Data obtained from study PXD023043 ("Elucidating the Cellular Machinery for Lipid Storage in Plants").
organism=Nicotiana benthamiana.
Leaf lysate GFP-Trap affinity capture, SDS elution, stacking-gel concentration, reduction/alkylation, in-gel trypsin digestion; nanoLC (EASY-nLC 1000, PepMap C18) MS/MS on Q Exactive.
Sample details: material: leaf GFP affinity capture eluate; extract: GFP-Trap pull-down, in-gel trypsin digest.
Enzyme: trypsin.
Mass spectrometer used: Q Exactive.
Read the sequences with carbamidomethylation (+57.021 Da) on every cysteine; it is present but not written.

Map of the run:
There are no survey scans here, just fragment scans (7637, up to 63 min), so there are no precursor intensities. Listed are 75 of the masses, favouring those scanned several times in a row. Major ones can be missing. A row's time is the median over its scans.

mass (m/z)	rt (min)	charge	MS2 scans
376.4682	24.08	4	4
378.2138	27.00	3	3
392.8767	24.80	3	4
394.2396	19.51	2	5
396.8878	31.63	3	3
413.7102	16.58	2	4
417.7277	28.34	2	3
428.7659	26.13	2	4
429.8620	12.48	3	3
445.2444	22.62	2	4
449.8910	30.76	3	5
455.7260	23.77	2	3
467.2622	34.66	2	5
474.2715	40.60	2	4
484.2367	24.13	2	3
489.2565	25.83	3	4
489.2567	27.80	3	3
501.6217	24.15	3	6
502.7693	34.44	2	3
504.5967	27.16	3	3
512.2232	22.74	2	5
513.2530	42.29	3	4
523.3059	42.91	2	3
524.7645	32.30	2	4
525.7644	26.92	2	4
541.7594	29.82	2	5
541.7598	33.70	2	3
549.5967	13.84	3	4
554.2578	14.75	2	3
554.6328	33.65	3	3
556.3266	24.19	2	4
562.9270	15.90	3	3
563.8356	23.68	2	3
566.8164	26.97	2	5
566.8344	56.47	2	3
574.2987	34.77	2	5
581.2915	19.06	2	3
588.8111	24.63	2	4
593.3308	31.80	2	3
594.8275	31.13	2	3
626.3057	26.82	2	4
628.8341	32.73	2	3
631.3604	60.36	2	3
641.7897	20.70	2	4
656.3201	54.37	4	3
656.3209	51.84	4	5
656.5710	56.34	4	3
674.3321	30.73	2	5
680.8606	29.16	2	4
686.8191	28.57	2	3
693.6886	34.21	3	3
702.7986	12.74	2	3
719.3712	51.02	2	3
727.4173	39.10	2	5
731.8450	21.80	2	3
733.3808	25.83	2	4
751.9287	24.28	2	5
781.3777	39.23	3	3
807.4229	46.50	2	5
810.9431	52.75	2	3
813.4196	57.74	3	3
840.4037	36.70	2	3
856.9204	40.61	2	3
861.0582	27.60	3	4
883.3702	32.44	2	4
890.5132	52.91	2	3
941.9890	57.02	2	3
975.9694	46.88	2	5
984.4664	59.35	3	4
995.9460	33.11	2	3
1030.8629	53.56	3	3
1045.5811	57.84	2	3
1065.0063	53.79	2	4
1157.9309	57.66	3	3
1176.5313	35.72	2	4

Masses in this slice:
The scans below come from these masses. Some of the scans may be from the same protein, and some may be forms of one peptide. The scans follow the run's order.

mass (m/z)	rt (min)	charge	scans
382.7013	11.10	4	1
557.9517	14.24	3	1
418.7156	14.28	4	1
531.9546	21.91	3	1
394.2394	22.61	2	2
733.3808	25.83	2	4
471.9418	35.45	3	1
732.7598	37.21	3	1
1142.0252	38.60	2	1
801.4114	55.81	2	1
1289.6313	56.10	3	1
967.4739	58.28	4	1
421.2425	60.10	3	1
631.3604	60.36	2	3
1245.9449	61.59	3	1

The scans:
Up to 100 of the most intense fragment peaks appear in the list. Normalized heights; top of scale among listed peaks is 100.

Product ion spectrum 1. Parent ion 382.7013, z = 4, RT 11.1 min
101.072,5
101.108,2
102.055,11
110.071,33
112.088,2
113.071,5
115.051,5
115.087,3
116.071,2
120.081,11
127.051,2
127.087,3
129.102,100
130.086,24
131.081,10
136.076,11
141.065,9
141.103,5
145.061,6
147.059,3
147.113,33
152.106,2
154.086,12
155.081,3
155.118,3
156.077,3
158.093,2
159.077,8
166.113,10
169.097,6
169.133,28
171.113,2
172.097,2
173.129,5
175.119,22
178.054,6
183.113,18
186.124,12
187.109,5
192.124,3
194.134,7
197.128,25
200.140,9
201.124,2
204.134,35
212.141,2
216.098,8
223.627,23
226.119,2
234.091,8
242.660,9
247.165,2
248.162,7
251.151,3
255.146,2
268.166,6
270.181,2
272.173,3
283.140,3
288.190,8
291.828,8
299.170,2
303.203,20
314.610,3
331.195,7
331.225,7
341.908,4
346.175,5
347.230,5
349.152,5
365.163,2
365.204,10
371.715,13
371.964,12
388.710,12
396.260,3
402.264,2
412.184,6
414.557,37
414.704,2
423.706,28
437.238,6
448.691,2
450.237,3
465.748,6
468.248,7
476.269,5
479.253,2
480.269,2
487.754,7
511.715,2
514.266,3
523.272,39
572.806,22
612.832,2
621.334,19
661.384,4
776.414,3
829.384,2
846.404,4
Sequence: TGGAPVAKPTSDDRR (0.99)
Peak annotations:
immonium K 101.108
immonium R-NH3 112.088
a2 131.081
b2-H2O 141.065
y1-NH3 158.093
b2 159.077
y2++ 166.113
y1 175.119
b3 216.098
y3++ 223.627
internal GAP 226.119
internal APV 268.166
internal GGAP 283.140
internal PVAK 396.260
y11+++ 414.557
y7-H2O++ 414.704
y7++ 423.706
y8++ 487.754
y9-H2O++ 514.266
y9++ 523.272
y10++ 572.806
y11++ 621.334
y7-NH3 829.384
y7 846.404

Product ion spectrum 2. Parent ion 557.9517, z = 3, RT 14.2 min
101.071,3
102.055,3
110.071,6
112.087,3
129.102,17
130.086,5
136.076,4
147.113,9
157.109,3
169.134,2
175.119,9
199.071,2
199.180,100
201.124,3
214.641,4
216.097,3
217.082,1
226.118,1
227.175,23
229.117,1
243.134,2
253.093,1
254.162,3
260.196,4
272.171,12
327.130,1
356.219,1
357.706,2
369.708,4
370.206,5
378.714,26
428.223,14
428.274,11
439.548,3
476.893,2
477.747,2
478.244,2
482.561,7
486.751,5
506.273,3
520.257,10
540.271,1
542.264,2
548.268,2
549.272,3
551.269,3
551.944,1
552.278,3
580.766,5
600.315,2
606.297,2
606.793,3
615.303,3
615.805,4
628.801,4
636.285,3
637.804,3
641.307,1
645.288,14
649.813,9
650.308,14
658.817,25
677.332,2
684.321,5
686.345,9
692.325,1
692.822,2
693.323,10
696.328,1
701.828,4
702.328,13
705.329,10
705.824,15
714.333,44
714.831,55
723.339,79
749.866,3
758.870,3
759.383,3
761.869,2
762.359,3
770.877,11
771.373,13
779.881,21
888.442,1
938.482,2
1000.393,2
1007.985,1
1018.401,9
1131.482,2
Sequence: LIESQETDRGDRPR (0.99)
Peak annotations:
immonium Q 101.071
immonium E 102.055
immonium R-NH3 112.087
y1-H2O 157.109
y1 175.119
internal ES-H2O 199.071
a2 199.180
y3++ 214.641
internal SQ 216.097
internal ES 217.082
b2 227.175
internal IE 243.134
y2-H2O 254.162
y2 272.171
b3 356.219
y6-H2O++ 369.708
y6++ 378.714
y3 428.274
y11+++ 439.548
y8-H2O++ 477.747
y8-H2O++ isotope 478.244
y12+++ 482.561
y8++ 486.751
y13+++ 520.257
y9-H2O++ 542.264
y9++ 551.269
precursor-H2O+++ 551.944
precursor-NH3+++ 552.278
y5 600.315
y10-H2O++ 606.297
y10-NH3++ 606.793
y10++ 615.303
y10++ isotope 615.805
y11-H2O++ 649.813
y11-NH3++ 650.308
y11++ 658.817
b12-NH3++ 692.325
y12-H2O++ 714.333
y12-NH3++ 714.831
y12++ 723.339
y13-H2O++ 770.877
y13-NH3++ 771.373
y13++ 779.881

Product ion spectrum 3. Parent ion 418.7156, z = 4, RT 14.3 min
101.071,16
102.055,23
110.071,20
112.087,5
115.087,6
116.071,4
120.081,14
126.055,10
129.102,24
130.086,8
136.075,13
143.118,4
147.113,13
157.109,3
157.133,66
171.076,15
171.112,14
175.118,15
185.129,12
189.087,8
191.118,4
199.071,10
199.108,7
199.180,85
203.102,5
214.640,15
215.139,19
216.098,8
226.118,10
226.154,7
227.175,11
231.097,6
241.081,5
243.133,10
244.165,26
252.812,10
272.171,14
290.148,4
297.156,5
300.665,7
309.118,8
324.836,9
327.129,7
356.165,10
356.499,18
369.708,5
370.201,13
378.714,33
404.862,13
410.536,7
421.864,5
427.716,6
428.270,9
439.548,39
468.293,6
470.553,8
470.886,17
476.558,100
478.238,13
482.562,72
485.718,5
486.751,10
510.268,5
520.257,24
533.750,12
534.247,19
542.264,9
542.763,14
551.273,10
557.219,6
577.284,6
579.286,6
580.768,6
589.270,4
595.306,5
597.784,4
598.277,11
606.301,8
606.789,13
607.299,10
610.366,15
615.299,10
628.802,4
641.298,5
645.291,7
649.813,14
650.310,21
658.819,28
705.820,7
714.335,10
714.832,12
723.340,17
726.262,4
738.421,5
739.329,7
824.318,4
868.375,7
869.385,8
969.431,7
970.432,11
The same neutral mass as scan 2, in a different charge state and at about the same time. Recurring here: that scan's y8++, y9++, y10++, y11++, y11+++, y12++, y12+++ and y13+++.
Sequence: LIESQETDRGDRPR (0.99)
Peak annotations:
immonium Q 101.071
immonium E 102.055
immonium R-NH3 112.087
y1-H2O 157.109
y1 175.118
a2 199.180
internal ET-CO 203.102
y3++ 214.640
internal IE-CO 215.139
internal SQ 216.098
b2 227.175
internal ET 231.097
internal IE 243.133
y6+++ 252.812
y2 272.171
y5++ 300.665
y8+++ 324.836
y6-H2O++ 369.708
y6-NH3++ 370.201
y6++ 378.714
y10+++ 410.536
y7-NH3++ 427.716
y3 428.270
y11+++ 439.548
y8-NH3++ 478.238
y12+++ 482.562
y8++ 486.751
y13+++ 520.257
y9-H2O++ 542.264
y9-NH3++ 542.763
y9++ 551.273
y10-H2O++ 606.301
y10-NH3++ 606.789
y10++ 615.299
y11-H2O++ 649.813
y11-NH3++ 650.310
y11++ 658.819
y12-H2O++ 714.335
y12-NH3++ 714.832
y12++ 723.340

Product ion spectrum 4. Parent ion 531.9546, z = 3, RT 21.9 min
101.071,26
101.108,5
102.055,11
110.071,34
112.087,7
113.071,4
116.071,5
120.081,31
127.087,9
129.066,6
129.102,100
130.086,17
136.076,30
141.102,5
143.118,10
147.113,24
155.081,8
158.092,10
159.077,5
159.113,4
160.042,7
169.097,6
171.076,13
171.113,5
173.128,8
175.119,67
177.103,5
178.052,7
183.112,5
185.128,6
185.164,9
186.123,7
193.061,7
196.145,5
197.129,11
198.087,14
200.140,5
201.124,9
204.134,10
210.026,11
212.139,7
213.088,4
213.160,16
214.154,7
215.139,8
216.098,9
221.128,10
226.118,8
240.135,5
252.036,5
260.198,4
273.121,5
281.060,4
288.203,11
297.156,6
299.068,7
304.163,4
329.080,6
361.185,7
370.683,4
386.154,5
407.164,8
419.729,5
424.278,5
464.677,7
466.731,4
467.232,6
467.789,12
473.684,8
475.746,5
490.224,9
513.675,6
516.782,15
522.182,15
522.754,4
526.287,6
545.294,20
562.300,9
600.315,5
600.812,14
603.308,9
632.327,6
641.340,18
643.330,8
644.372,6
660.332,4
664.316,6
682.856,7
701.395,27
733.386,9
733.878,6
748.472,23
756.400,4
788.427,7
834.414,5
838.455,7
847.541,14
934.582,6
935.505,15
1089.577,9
Sequence: KTFQGPPHGIQVER (0.99)
Peak annotations:
immonium Q 101.071
a1 101.108
immonium E 102.055
immonium H 110.071
immonium R-NH3 112.087
immonium F 120.081
y1-NH3 158.092
y1 175.119
b2-H2O 212.139
y2 304.163
y7++ 419.729
b9-NH3++ 467.232
b9++ 475.746
y9++ 516.782
y10++ 545.294
b5 562.300
y11-H2O++ 600.315
y11-NH3++ 600.812
b6-H2O 641.340
y5 644.372
y12++ 682.856
y6 701.395
y13++ 733.386
b7 756.400
y7 838.455
y8 935.505
y10 1089.577

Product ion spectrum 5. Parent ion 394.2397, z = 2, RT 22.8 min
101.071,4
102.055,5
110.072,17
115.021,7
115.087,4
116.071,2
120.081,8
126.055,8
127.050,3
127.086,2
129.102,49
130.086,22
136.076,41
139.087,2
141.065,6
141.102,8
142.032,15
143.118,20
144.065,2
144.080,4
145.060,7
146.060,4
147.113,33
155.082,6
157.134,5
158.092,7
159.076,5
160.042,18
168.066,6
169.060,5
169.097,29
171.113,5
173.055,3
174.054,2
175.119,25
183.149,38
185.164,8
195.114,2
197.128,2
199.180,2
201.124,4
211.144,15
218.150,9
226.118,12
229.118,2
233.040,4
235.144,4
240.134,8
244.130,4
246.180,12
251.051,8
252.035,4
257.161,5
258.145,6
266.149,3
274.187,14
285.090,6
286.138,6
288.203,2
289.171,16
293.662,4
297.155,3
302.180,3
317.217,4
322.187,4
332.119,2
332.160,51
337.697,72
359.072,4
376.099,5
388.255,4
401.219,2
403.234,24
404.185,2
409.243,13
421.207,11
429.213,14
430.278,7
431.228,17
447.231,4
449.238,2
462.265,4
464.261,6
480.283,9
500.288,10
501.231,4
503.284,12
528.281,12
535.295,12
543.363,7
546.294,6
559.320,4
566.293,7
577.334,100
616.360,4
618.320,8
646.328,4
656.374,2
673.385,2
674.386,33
Sequence: IPPAYVK (0.99)
Peak annotations:
y1-H2O 129.102
y1-NH3 130.086
immonium Y 136.076
y1 147.113
a2 183.149
b2 211.144
y2 246.180
internal PPA 266.149
y5++ 289.171
internal PAY 332.160
y6++ 337.697
y3 409.243
internal PPAY 429.213
internal PAYV 431.228
y4 480.283
internal PPAYV 528.281
y5 577.334
y6 674.386

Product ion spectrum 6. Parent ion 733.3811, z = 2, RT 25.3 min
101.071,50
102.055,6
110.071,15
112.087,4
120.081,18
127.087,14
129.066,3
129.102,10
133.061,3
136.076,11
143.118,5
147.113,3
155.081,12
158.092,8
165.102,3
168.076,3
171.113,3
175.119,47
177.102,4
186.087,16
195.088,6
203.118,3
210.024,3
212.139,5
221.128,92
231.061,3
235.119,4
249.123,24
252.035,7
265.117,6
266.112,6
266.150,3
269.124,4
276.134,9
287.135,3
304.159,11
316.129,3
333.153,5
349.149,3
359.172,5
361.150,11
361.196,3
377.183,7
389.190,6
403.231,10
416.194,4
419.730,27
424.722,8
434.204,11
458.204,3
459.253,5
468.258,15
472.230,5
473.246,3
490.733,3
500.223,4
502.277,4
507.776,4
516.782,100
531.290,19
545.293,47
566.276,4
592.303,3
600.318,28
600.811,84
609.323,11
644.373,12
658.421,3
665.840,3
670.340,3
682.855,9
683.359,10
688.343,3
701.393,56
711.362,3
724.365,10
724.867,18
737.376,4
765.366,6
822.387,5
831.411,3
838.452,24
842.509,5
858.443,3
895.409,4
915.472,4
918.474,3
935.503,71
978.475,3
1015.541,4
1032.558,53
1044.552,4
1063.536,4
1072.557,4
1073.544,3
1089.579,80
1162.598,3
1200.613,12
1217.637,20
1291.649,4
Against scan 4, this peptide measures about 128.09 Da lighter. The peaks in common include that scan's y6, y7, y7++, y8, y9++, y10, y10++ and y12++. Moved by the same mass: scan 4's b5 to 434.204 (b4 here).
Sequence: TFQGPPHGIQVER (0.99)
Peak annotations:
immonium Q 101.071
immonium E 102.055
immonium H 110.071
immonium R-NH3 112.087
immonium F 120.081
internal GP-CO 127.087
internal GI-CO 143.118
internal GP 155.081
y1-NH3 158.092
internal GI 171.113
y1 175.119
internal QG 186.087
internal HG 195.088
a2 221.128
internal PH 235.119
b2 249.123
internal FQ 276.134
y2-NH3 287.135
y2 304.159
internal FQG 333.153
b3-H2O 359.172
b3 377.183
internal GPPH 389.190
y3 403.231
b4-H2O 416.194
y7++ 419.730
b4 434.204
y8-H2O++ 459.253
y8++ 468.258
internal PPHGI 502.277
y9-H2O++ 507.776
y9++ 516.782
y4 531.290
y10++ 545.293
y11-H2O++ 600.318
y11-NH3++ 600.811
y11++ 609.323
y5 644.373
y12++ 682.855
y12++ isotope 683.359
y6 701.393
precursor-NH3++ 724.867
a7 737.376
b7 765.366
b8 822.387
y7 838.452
y8-NH3 918.474
y8 935.503
y9-NH3 1015.541
y9 1032.558
b10 1063.536
y10-NH3 1072.557
y10 1089.579
b11 1162.598
y11-NH3 1200.613
y11 1217.637
b12 1291.649

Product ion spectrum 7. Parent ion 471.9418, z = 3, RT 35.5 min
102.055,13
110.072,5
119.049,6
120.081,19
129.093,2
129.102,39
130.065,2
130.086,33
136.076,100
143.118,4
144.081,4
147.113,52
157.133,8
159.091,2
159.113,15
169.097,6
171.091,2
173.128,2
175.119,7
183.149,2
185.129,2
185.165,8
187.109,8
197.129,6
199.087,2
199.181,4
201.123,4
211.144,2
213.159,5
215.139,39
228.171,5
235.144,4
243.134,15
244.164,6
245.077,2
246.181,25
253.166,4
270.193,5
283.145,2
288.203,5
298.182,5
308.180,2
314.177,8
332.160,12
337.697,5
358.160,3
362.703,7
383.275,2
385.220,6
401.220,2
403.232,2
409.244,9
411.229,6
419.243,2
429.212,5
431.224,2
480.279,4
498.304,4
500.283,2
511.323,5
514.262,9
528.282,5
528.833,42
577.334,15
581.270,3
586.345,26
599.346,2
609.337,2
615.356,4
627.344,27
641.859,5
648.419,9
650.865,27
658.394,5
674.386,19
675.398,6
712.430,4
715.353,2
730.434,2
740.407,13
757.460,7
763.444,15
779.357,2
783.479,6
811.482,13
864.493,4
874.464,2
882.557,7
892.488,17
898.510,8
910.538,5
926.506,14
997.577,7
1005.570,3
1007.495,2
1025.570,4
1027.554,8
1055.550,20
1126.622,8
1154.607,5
Relative to scan 5, this peptide measures about 626.34 Da heavier. Recurring here: scan 5's y1, y2, y3, y4, y5, y6 and y6++.
Sequence: LEDLRIPPAYVK (0.99)
Peak annotations:
immonium E 102.055
y1-H2O 129.102
y1-NH3 130.086
immonium Y 136.076
y1 147.113
internal PA 169.097
internal IP-CO 183.149
internal IP 211.144
a2 215.139
y2-H2O 228.171
b2 243.134
internal ED 245.077
y2 246.181
internal LR 270.193
b5++ 314.177
internal PAY 332.160
y6++ 337.697
b3 358.160
internal LRI 383.275
internal DLR 385.220
y3 409.244
b7++ 419.243
internal PPAY 429.212
y4 480.279
internal DLRI 498.304
internal EDLR 514.262
internal PPAYV 528.282
y9++ 528.833
y5 577.334
y10++ 586.345
a5 599.346
b5-H2O 609.337
b5 627.344
y11-H2O++ 641.859
y11++ 650.865
y6 674.386
b9 1005.570

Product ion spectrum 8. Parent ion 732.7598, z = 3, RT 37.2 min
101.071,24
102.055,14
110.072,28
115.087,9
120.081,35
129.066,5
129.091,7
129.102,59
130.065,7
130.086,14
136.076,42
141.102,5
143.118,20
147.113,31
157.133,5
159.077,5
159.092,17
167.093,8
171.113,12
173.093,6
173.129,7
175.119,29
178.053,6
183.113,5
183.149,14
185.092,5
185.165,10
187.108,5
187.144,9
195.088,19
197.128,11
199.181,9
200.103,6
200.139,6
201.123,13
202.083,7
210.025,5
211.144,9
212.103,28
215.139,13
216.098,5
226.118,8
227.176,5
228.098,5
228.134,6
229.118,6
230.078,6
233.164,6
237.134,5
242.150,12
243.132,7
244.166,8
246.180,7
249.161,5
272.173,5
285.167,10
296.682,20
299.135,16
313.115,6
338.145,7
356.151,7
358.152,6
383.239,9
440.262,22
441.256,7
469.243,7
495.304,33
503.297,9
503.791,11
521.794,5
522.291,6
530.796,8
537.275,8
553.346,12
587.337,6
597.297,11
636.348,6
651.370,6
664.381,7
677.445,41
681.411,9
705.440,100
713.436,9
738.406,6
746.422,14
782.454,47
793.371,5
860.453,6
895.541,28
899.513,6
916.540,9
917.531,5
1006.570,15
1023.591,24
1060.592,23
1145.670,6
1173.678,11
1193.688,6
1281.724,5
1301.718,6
Sequence: AGRPIPIPNSGLQITQLGHVK (0.99)
Peak annotations:
a2 101.071
immonium H 110.072
b2 129.066
y1-H2O 129.102
y1-NH3 130.086
internal GL-CO 143.118
y1 147.113
internal GH-CO 167.093
internal GL 171.113
internal PI-CO 183.149
internal IT-CO 187.144
internal GH 195.088
internal IT-H2O 197.128
internal NS 202.083
internal PI 211.144
internal PN 212.103
internal IT 215.139
internal HV 237.134
internal LQ 242.150
y2 246.180
b3 285.167
b6++ 296.682
internal PNS 299.135
y3 383.239
y4 440.262
internal PNSGL 469.243
b5 495.304
y9-H2O++ 503.297
y9-NH3++ 503.791
b11-H2O++ 521.794
b11-NH3++ 522.291
b11++ 530.796
y5 553.346
b12++ 587.337
internal PNSGLQ 597.297
b13++ 651.370
y6-NH3 664.381
a7 677.445
y6 681.411
b7 705.440
y14++ 746.422
y7 782.454
y8 895.541
b9-NH3 899.513
b9 916.540
y9-NH3 1006.570
y9 1023.591
b11 1060.592
b12 1173.678
y11 1193.688
b13 1301.718

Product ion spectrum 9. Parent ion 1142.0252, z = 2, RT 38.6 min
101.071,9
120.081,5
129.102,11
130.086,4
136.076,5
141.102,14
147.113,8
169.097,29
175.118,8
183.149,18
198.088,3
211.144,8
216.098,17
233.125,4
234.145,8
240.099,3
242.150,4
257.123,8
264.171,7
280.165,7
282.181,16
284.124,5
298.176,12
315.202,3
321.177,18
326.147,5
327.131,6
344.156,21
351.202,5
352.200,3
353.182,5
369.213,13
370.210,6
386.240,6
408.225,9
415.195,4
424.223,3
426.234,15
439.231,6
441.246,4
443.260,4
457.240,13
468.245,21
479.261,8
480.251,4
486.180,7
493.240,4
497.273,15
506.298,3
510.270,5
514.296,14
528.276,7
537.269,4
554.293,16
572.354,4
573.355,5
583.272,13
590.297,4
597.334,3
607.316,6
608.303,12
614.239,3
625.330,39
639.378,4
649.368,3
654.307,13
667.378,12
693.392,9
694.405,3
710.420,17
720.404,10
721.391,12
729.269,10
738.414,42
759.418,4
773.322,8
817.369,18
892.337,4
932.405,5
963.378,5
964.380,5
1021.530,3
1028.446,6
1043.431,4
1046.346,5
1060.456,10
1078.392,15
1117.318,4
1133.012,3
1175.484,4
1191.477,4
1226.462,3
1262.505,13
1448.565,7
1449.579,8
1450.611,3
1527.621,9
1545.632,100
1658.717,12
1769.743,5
Sequence: APISQQLPGESDQDYADFSSK (0.99)
Peak annotations:
immonium Q 101.071
immonium F 120.081
y1-H2O 129.102
y1-NH3 130.086
immonium Y 136.076
a2 141.102
y1 147.113
b2 169.097
internal PI-CO 183.149
internal SQ-H2O 198.088
internal PI 211.144
internal SQ 216.098
y2 234.145
internal QL 242.150
internal QQ 257.123
b3-H2O 264.171
internal PIS-H2O 280.165
b3 282.181
internal PGE 284.124
internal PIS 298.176
y3 321.177
internal SQQ-H2O 326.147
internal SQQ 344.156
b4-H2O 351.202
b4 369.213
internal QQL 370.210
internal PISQ 426.234
internal ISQQ 457.240
y4 468.245
b5-H2O 479.261
internal PGESD 486.180
b5 497.273
internal PISQQ 554.293
y5 583.272
a6 597.334
b6-H2O 607.316
b6-NH3 608.303
internal PGESDQ 614.239
b6 625.330
y6 654.307
internal PISQQL 667.378
a7 710.420
b7-H2O 720.404
b7-NH3 721.391
b7 738.414
y14++ 773.322
y7 817.369
y8 932.405
b10 1021.530
y9-NH3 1043.431
y9 1060.456
precursor-H2O++ 1133.012
y10 1175.484
y11 1262.505
y14-H2O 1527.621
y14 1545.632
y15 1658.717
y16-NH3 1769.743

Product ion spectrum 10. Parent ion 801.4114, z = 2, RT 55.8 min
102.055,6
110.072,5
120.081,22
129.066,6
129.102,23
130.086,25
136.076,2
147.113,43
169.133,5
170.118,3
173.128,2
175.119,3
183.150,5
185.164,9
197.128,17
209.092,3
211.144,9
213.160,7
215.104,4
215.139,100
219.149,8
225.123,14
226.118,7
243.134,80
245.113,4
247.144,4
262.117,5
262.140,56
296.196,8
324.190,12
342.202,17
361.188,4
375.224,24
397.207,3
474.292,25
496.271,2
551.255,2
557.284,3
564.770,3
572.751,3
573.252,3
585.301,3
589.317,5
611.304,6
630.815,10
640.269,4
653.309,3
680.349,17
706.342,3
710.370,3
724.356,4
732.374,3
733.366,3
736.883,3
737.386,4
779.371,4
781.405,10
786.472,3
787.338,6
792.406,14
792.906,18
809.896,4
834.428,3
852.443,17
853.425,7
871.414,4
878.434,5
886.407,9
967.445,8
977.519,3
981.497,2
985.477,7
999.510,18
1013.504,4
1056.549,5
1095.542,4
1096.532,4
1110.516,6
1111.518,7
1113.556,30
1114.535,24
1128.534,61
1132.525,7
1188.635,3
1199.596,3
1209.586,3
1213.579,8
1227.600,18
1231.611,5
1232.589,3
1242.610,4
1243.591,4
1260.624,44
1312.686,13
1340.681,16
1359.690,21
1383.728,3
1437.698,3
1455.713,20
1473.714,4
Sequence: EIVFNFAAVDVLDK with a sodium ion in place of a proton (+21.982 Da); the site is not settled (0.90)
Peak annotations:
a1 102.055
immonium F 120.081
y1-H2O 129.102
y1-NH3 130.086
y1 147.113
internal IV-CO 185.164
internal IV 213.160
a2 215.139
internal VF-CO 219.149
b2-H2O 225.123
b2 243.134
y2-NH3 245.113
internal VF 247.144
internal FN 262.117
y2 262.140
b3-H2O 324.190
b3 342.202
internal VFN 361.188
y3 375.224
y4 474.292
y10++ 557.284
b5-H2O 585.301
y5 611.304
y11++ 630.815
y12++ 680.349
y6 710.370
b6-H2O 732.374
y7 781.405
precursor-H2O++ 792.406
precursor-NH3++ 792.906
y8-H2O 834.428
y8 852.443
y9-H2O 981.497
y9 999.510
y10-H2O 1095.542
y10-NH3 1096.532
b10-H2O 1110.516
b10-H2O isotope 1111.518
y10 1113.556
b10 1128.534
b11-H2O 1209.586
b11 1227.600
y11-H2O 1242.610
y11-NH3 1243.591
y11 1260.624
a12 1312.686
b12 1340.681
y12 1359.690
b13-H2O 1437.698
b13 1455.713

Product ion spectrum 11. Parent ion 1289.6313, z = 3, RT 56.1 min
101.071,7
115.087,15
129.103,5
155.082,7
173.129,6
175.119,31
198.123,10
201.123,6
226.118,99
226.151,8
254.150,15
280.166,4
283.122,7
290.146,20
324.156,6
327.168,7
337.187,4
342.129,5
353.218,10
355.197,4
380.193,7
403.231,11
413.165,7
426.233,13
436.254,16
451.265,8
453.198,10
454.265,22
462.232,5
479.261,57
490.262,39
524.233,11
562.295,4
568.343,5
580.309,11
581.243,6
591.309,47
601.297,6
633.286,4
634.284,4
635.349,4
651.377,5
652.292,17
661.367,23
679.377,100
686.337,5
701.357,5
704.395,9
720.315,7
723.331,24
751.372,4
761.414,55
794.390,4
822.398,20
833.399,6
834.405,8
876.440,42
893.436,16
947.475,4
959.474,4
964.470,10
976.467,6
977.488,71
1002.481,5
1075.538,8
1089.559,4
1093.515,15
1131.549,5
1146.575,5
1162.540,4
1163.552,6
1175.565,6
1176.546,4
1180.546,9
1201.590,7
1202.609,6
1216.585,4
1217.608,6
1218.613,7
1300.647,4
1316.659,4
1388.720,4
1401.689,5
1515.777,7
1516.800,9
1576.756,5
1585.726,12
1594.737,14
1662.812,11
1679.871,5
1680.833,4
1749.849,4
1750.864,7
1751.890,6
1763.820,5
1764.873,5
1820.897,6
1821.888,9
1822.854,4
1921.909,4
Sequence: VTPQPGVPPEEAGAAVAAESSTGIWTTVWTDGLTSLDR (0.90)
Peak annotations:
immonium Q 101.071
internal PG 155.082
a2 173.129
y1 175.119
internal PQ-CO 198.123
b2 201.123
internal PQ 226.118
internal PGV 254.150
b3-H2O 280.166
y2 290.146
internal PPE 324.156
internal TPQ 327.168
internal PQPG 380.193
y3 403.231
b4 426.233
internal PPEE 453.198
internal PQPGV 479.261
y4 490.262
internal PPEEA 524.233
b6-H2O 562.295
b6 580.309
y5 591.309
a7 651.377
b7-H2O 661.367
b7 679.377
y6 704.395
y7 761.414
y8 876.440
y9-H2O 959.474
y9 977.488
y22-NH3++ 1175.565
b12 1202.609
b15 1401.689
y16 1820.897
y16 isotope 1821.888

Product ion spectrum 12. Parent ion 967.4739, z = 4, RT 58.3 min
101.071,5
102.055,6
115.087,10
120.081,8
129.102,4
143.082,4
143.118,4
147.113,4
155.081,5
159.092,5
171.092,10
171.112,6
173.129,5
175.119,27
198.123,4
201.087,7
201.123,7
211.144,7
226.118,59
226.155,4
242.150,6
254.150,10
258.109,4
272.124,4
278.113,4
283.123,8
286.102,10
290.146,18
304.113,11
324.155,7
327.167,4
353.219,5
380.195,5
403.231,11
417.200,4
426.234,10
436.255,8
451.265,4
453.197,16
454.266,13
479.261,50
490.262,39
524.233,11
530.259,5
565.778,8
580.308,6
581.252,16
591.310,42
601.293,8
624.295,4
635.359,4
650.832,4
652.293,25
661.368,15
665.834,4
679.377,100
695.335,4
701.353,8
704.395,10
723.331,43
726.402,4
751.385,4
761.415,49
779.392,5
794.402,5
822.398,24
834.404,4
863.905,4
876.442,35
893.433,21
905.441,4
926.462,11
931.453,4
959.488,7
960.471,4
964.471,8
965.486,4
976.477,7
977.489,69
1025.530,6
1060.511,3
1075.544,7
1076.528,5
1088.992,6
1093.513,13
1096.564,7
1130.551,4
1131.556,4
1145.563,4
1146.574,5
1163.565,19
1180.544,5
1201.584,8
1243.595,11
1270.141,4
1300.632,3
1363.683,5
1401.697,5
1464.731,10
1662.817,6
The same neutral mass as scan 11, at another charge, but 2 min later. Recurring here: scan 11's y2, y3, y4, y5, y6, y7, y8 and y9.
Sequence: VTPQPGVPPEEAGAAVAAESSTGIWTTVWTDGLTSLDR (0.90)
Peak annotations:
immonium Q 101.071
immonium E 102.055
internal AA-CO 115.087
internal AA 143.082
internal AV-CO 143.118
internal PG 155.081
immonium W 159.092
internal AV 171.112
a2 173.129
y1 175.119
internal PQ-CO 198.123
internal EA 201.087
b2 201.123
internal PQ 226.118
internal AAV 242.150
internal PGV 254.150
internal EAG 258.109
internal AAE 272.124
internal ESS-H2O 286.102
y2 290.146
internal ESS 304.113
internal PPE 324.155
internal TPQ 327.167
internal PQPG 380.195
y3 403.231
internal TSLD 417.200
b4 426.234
internal PPEE 453.197
internal PQPGV 479.261
y4 490.262
internal PPEEA 524.233
b6 580.308
internal PPEEAG 581.252
y5 591.310
b7-H2O 661.368
b7 679.377
y6 704.395
y7 761.415
y8 876.442
y9-NH3 960.471
y9 977.489
y10-H2O 1145.563
y10-H2O isotope 1146.574
y10 1163.565
y12 1363.683
b15 1401.697
y13 1464.731

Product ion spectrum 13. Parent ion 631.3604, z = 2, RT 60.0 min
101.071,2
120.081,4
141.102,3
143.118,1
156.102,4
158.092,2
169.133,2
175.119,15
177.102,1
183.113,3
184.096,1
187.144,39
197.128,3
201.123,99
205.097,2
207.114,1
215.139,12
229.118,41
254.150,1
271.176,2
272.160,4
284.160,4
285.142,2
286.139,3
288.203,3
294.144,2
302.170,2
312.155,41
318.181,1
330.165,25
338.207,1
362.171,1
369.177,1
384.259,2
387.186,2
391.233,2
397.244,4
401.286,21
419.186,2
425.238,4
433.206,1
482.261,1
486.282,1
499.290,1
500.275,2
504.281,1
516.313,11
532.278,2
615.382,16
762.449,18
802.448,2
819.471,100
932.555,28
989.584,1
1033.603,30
Sequence: DITLGFVDLLR (0.99)
Peak annotations:
immonium F 120.081
y1-NH3 158.092
y1 175.119
internal GF-CO 177.102
internal IT-CO 187.144
internal IT-H2O 197.128
a2 201.123
internal GF 205.097
internal IT 215.139
b2 229.118
internal TLG-H2O 254.150
y2-NH3 271.176
internal TLG 272.160
y2 288.203
a3 302.170
b3-H2O 312.155
internal LGF 318.181
b3 330.165
internal FVD 362.171
y3-NH3 384.259
y3 401.286
b4-H2O 425.238
b5-H2O 482.261
y4-NH3 499.290
b5 500.275
y4 516.313
y5 615.382
y6 762.449
y7-NH3 802.448
y7 819.471
y8 932.555
y9 1033.603

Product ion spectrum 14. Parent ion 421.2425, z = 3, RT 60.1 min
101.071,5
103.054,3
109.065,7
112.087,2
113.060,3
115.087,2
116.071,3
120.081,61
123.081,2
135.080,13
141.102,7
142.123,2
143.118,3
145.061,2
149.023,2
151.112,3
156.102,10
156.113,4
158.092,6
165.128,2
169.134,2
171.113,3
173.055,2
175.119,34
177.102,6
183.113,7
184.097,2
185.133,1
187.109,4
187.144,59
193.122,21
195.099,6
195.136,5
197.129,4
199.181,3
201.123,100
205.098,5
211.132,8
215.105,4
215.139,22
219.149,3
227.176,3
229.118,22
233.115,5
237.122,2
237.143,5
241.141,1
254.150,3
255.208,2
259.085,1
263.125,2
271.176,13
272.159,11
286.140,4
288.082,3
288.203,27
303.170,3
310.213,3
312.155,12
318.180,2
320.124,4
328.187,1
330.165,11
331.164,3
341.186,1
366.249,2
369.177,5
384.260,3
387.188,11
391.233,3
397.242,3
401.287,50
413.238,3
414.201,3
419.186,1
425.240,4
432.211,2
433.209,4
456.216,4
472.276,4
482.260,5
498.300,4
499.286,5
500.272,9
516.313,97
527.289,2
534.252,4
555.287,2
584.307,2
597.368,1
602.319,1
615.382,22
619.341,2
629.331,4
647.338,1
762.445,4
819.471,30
The same neutral mass as scan 13, at another charge and at about the same time. The peaks in common include that scan's b5, y1, y2, y3, y4, y5, y6 and y7.
Sequence: DITLGFVDLLR (0.99)
Peak annotations:
immonium R-NH3 112.087
immonium F 120.081
internal LG-CO 143.118
y1-NH3 158.092
internal LG 171.113
y1 175.119
internal GF-CO 177.102
internal IT-CO 187.144
internal IT-H2O 197.129
internal LL-CO 199.181
a2 201.123
internal GF 205.098
internal IT 215.139
internal LL 227.176
b2 229.118
internal TLG-H2O 254.150
y2-NH3 271.176
internal TLG 272.159
y2 288.203
b3-H2O 312.155
internal LGF 318.180
internal VDL 328.187
b3 330.165
y3-NH3 384.260
y3 401.287
b4-H2O 425.240
a5 472.276
b5-H2O 482.260
y4-H2O 498.300
y4-NH3 499.286
b5 500.272
y4 516.313
y5-H2O 597.368
y5 615.382
a6 619.341
b6-H2O 629.331
b6 647.338
y6 762.445
y7 819.471

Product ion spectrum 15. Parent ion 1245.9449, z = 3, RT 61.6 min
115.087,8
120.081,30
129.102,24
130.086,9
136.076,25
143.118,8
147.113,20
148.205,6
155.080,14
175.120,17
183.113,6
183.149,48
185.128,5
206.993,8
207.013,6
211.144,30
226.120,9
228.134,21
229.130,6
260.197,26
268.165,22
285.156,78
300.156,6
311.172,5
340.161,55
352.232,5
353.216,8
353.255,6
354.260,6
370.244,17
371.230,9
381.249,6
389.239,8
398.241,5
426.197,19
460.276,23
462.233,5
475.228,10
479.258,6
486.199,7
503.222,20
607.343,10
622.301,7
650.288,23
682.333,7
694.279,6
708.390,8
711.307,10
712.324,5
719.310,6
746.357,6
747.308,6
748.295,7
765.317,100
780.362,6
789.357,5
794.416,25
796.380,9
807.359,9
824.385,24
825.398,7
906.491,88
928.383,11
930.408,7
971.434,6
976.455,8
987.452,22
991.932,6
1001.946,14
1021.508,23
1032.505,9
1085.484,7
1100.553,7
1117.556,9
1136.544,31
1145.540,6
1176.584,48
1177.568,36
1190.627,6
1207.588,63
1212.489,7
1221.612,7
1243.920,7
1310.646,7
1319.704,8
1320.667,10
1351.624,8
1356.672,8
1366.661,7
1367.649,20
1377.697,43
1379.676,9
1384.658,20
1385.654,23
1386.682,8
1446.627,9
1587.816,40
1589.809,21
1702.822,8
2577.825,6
Sequence: INGLPGVGDGNNLYPGGQYFDPLGLADDPTTFAELK (0.99)
Peak annotations:
immonium F 120.081
y1-H2O 129.102
y1-NH3 130.086
immonium Y 136.076
y1 147.113
internal PG 155.080
internal LP-CO 183.149
internal LA 185.128
internal LP 211.144
b2 228.134
y2 260.197
internal GLP 268.165
b3 285.156
internal LAD 300.156
internal PGVG 311.172
internal PGGQ 340.161
a4 370.244
y3-H2O 371.230
internal PLGL 381.249
y3 389.239
b4 398.241
internal PGVGD 426.197
y4 460.276
internal PGGQY 503.222
y5 607.343
internal PGGQYF 650.288
y6 708.390
y15++ 794.416
y8 906.491
y9 1021.508
y10 1136.544
y22++ 1176.584
y11 1207.588
b13 1221.612
y12 1320.667
b14-H2O 1366.661
b14-NH3 1367.649
y13 1377.697
y15 1587.816

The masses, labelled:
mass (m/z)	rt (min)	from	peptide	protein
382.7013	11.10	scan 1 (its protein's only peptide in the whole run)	TGGAPVAKPTSDDRR	Dynein light chain (A0A1U7WQ98) (rests on one peptide)
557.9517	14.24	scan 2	LIESQETDRGDRPR	Peptidyl-prolyl cis-trans isomerase (A0A1U7XKX3)
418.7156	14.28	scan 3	LIESQETDRGDRPR	Peptidyl-prolyl cis-trans isomerase (A0A1U7XKX3)
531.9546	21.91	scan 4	KTFQGPPHGIQVER	rbcL
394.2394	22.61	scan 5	IPPAYVK	rbcL
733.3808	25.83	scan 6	TFQGPPHGIQVER	rbcL
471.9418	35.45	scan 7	LEDLRIPPAYVK	rbcL
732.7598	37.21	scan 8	AGRPIPIPNSGLQITQLGHVK	Chloroplast stem-loop binding protein of 41 kDa b, chloroplastic (A0A1S3Z334)
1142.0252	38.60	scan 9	APISQQLPGESDQDYADFSSK	Chloroplast stem-loop binding protein of 41 kDa b, chloroplastic (A0A1S3Z334)
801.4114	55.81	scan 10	EIVFNFAAVDVLDK with a sodium ion in place of a proton (+21.982 Da) (unlocalised)	rbcL
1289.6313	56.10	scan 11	VTPQPGVPPEEAGAAVAAESSTGIWTTVWTDGLTSLDR	a variant or close relative of rbcL
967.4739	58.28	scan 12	VTPQPGVPPEEAGAAVAAESSTGIWTTVWTDGLTSLDR	a variant or close relative of rbcL
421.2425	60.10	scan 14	DITLGFVDLLR	rbcL
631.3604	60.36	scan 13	DITLGFVDLLR	rbcL
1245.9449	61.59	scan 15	INGLPGVGDGNNLYPGGQYFDPLGLADDPTTFAELK	a variant or close relative of Chlorophyll a-b binding protein, chloroplastic (A0A1U7XZL5)

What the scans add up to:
- Scans 4, 5, 6, 7, 10, 11, 12, 13 and 14: 7 peptides of Ribulose bisphosphate carboxylase large chain (rbcL, Q3C1J4, Nicotiana sylvestris) or of its close relatives.
- Scans 8 and 9: 2 peptides of Chloroplast stem-loop binding protein of 41 kDa b, chloroplastic (LOC107782473, A0A1S3Z334, Nicotiana tabacum). These scans cover residues 88-108 and 231-251 of its 374 residues.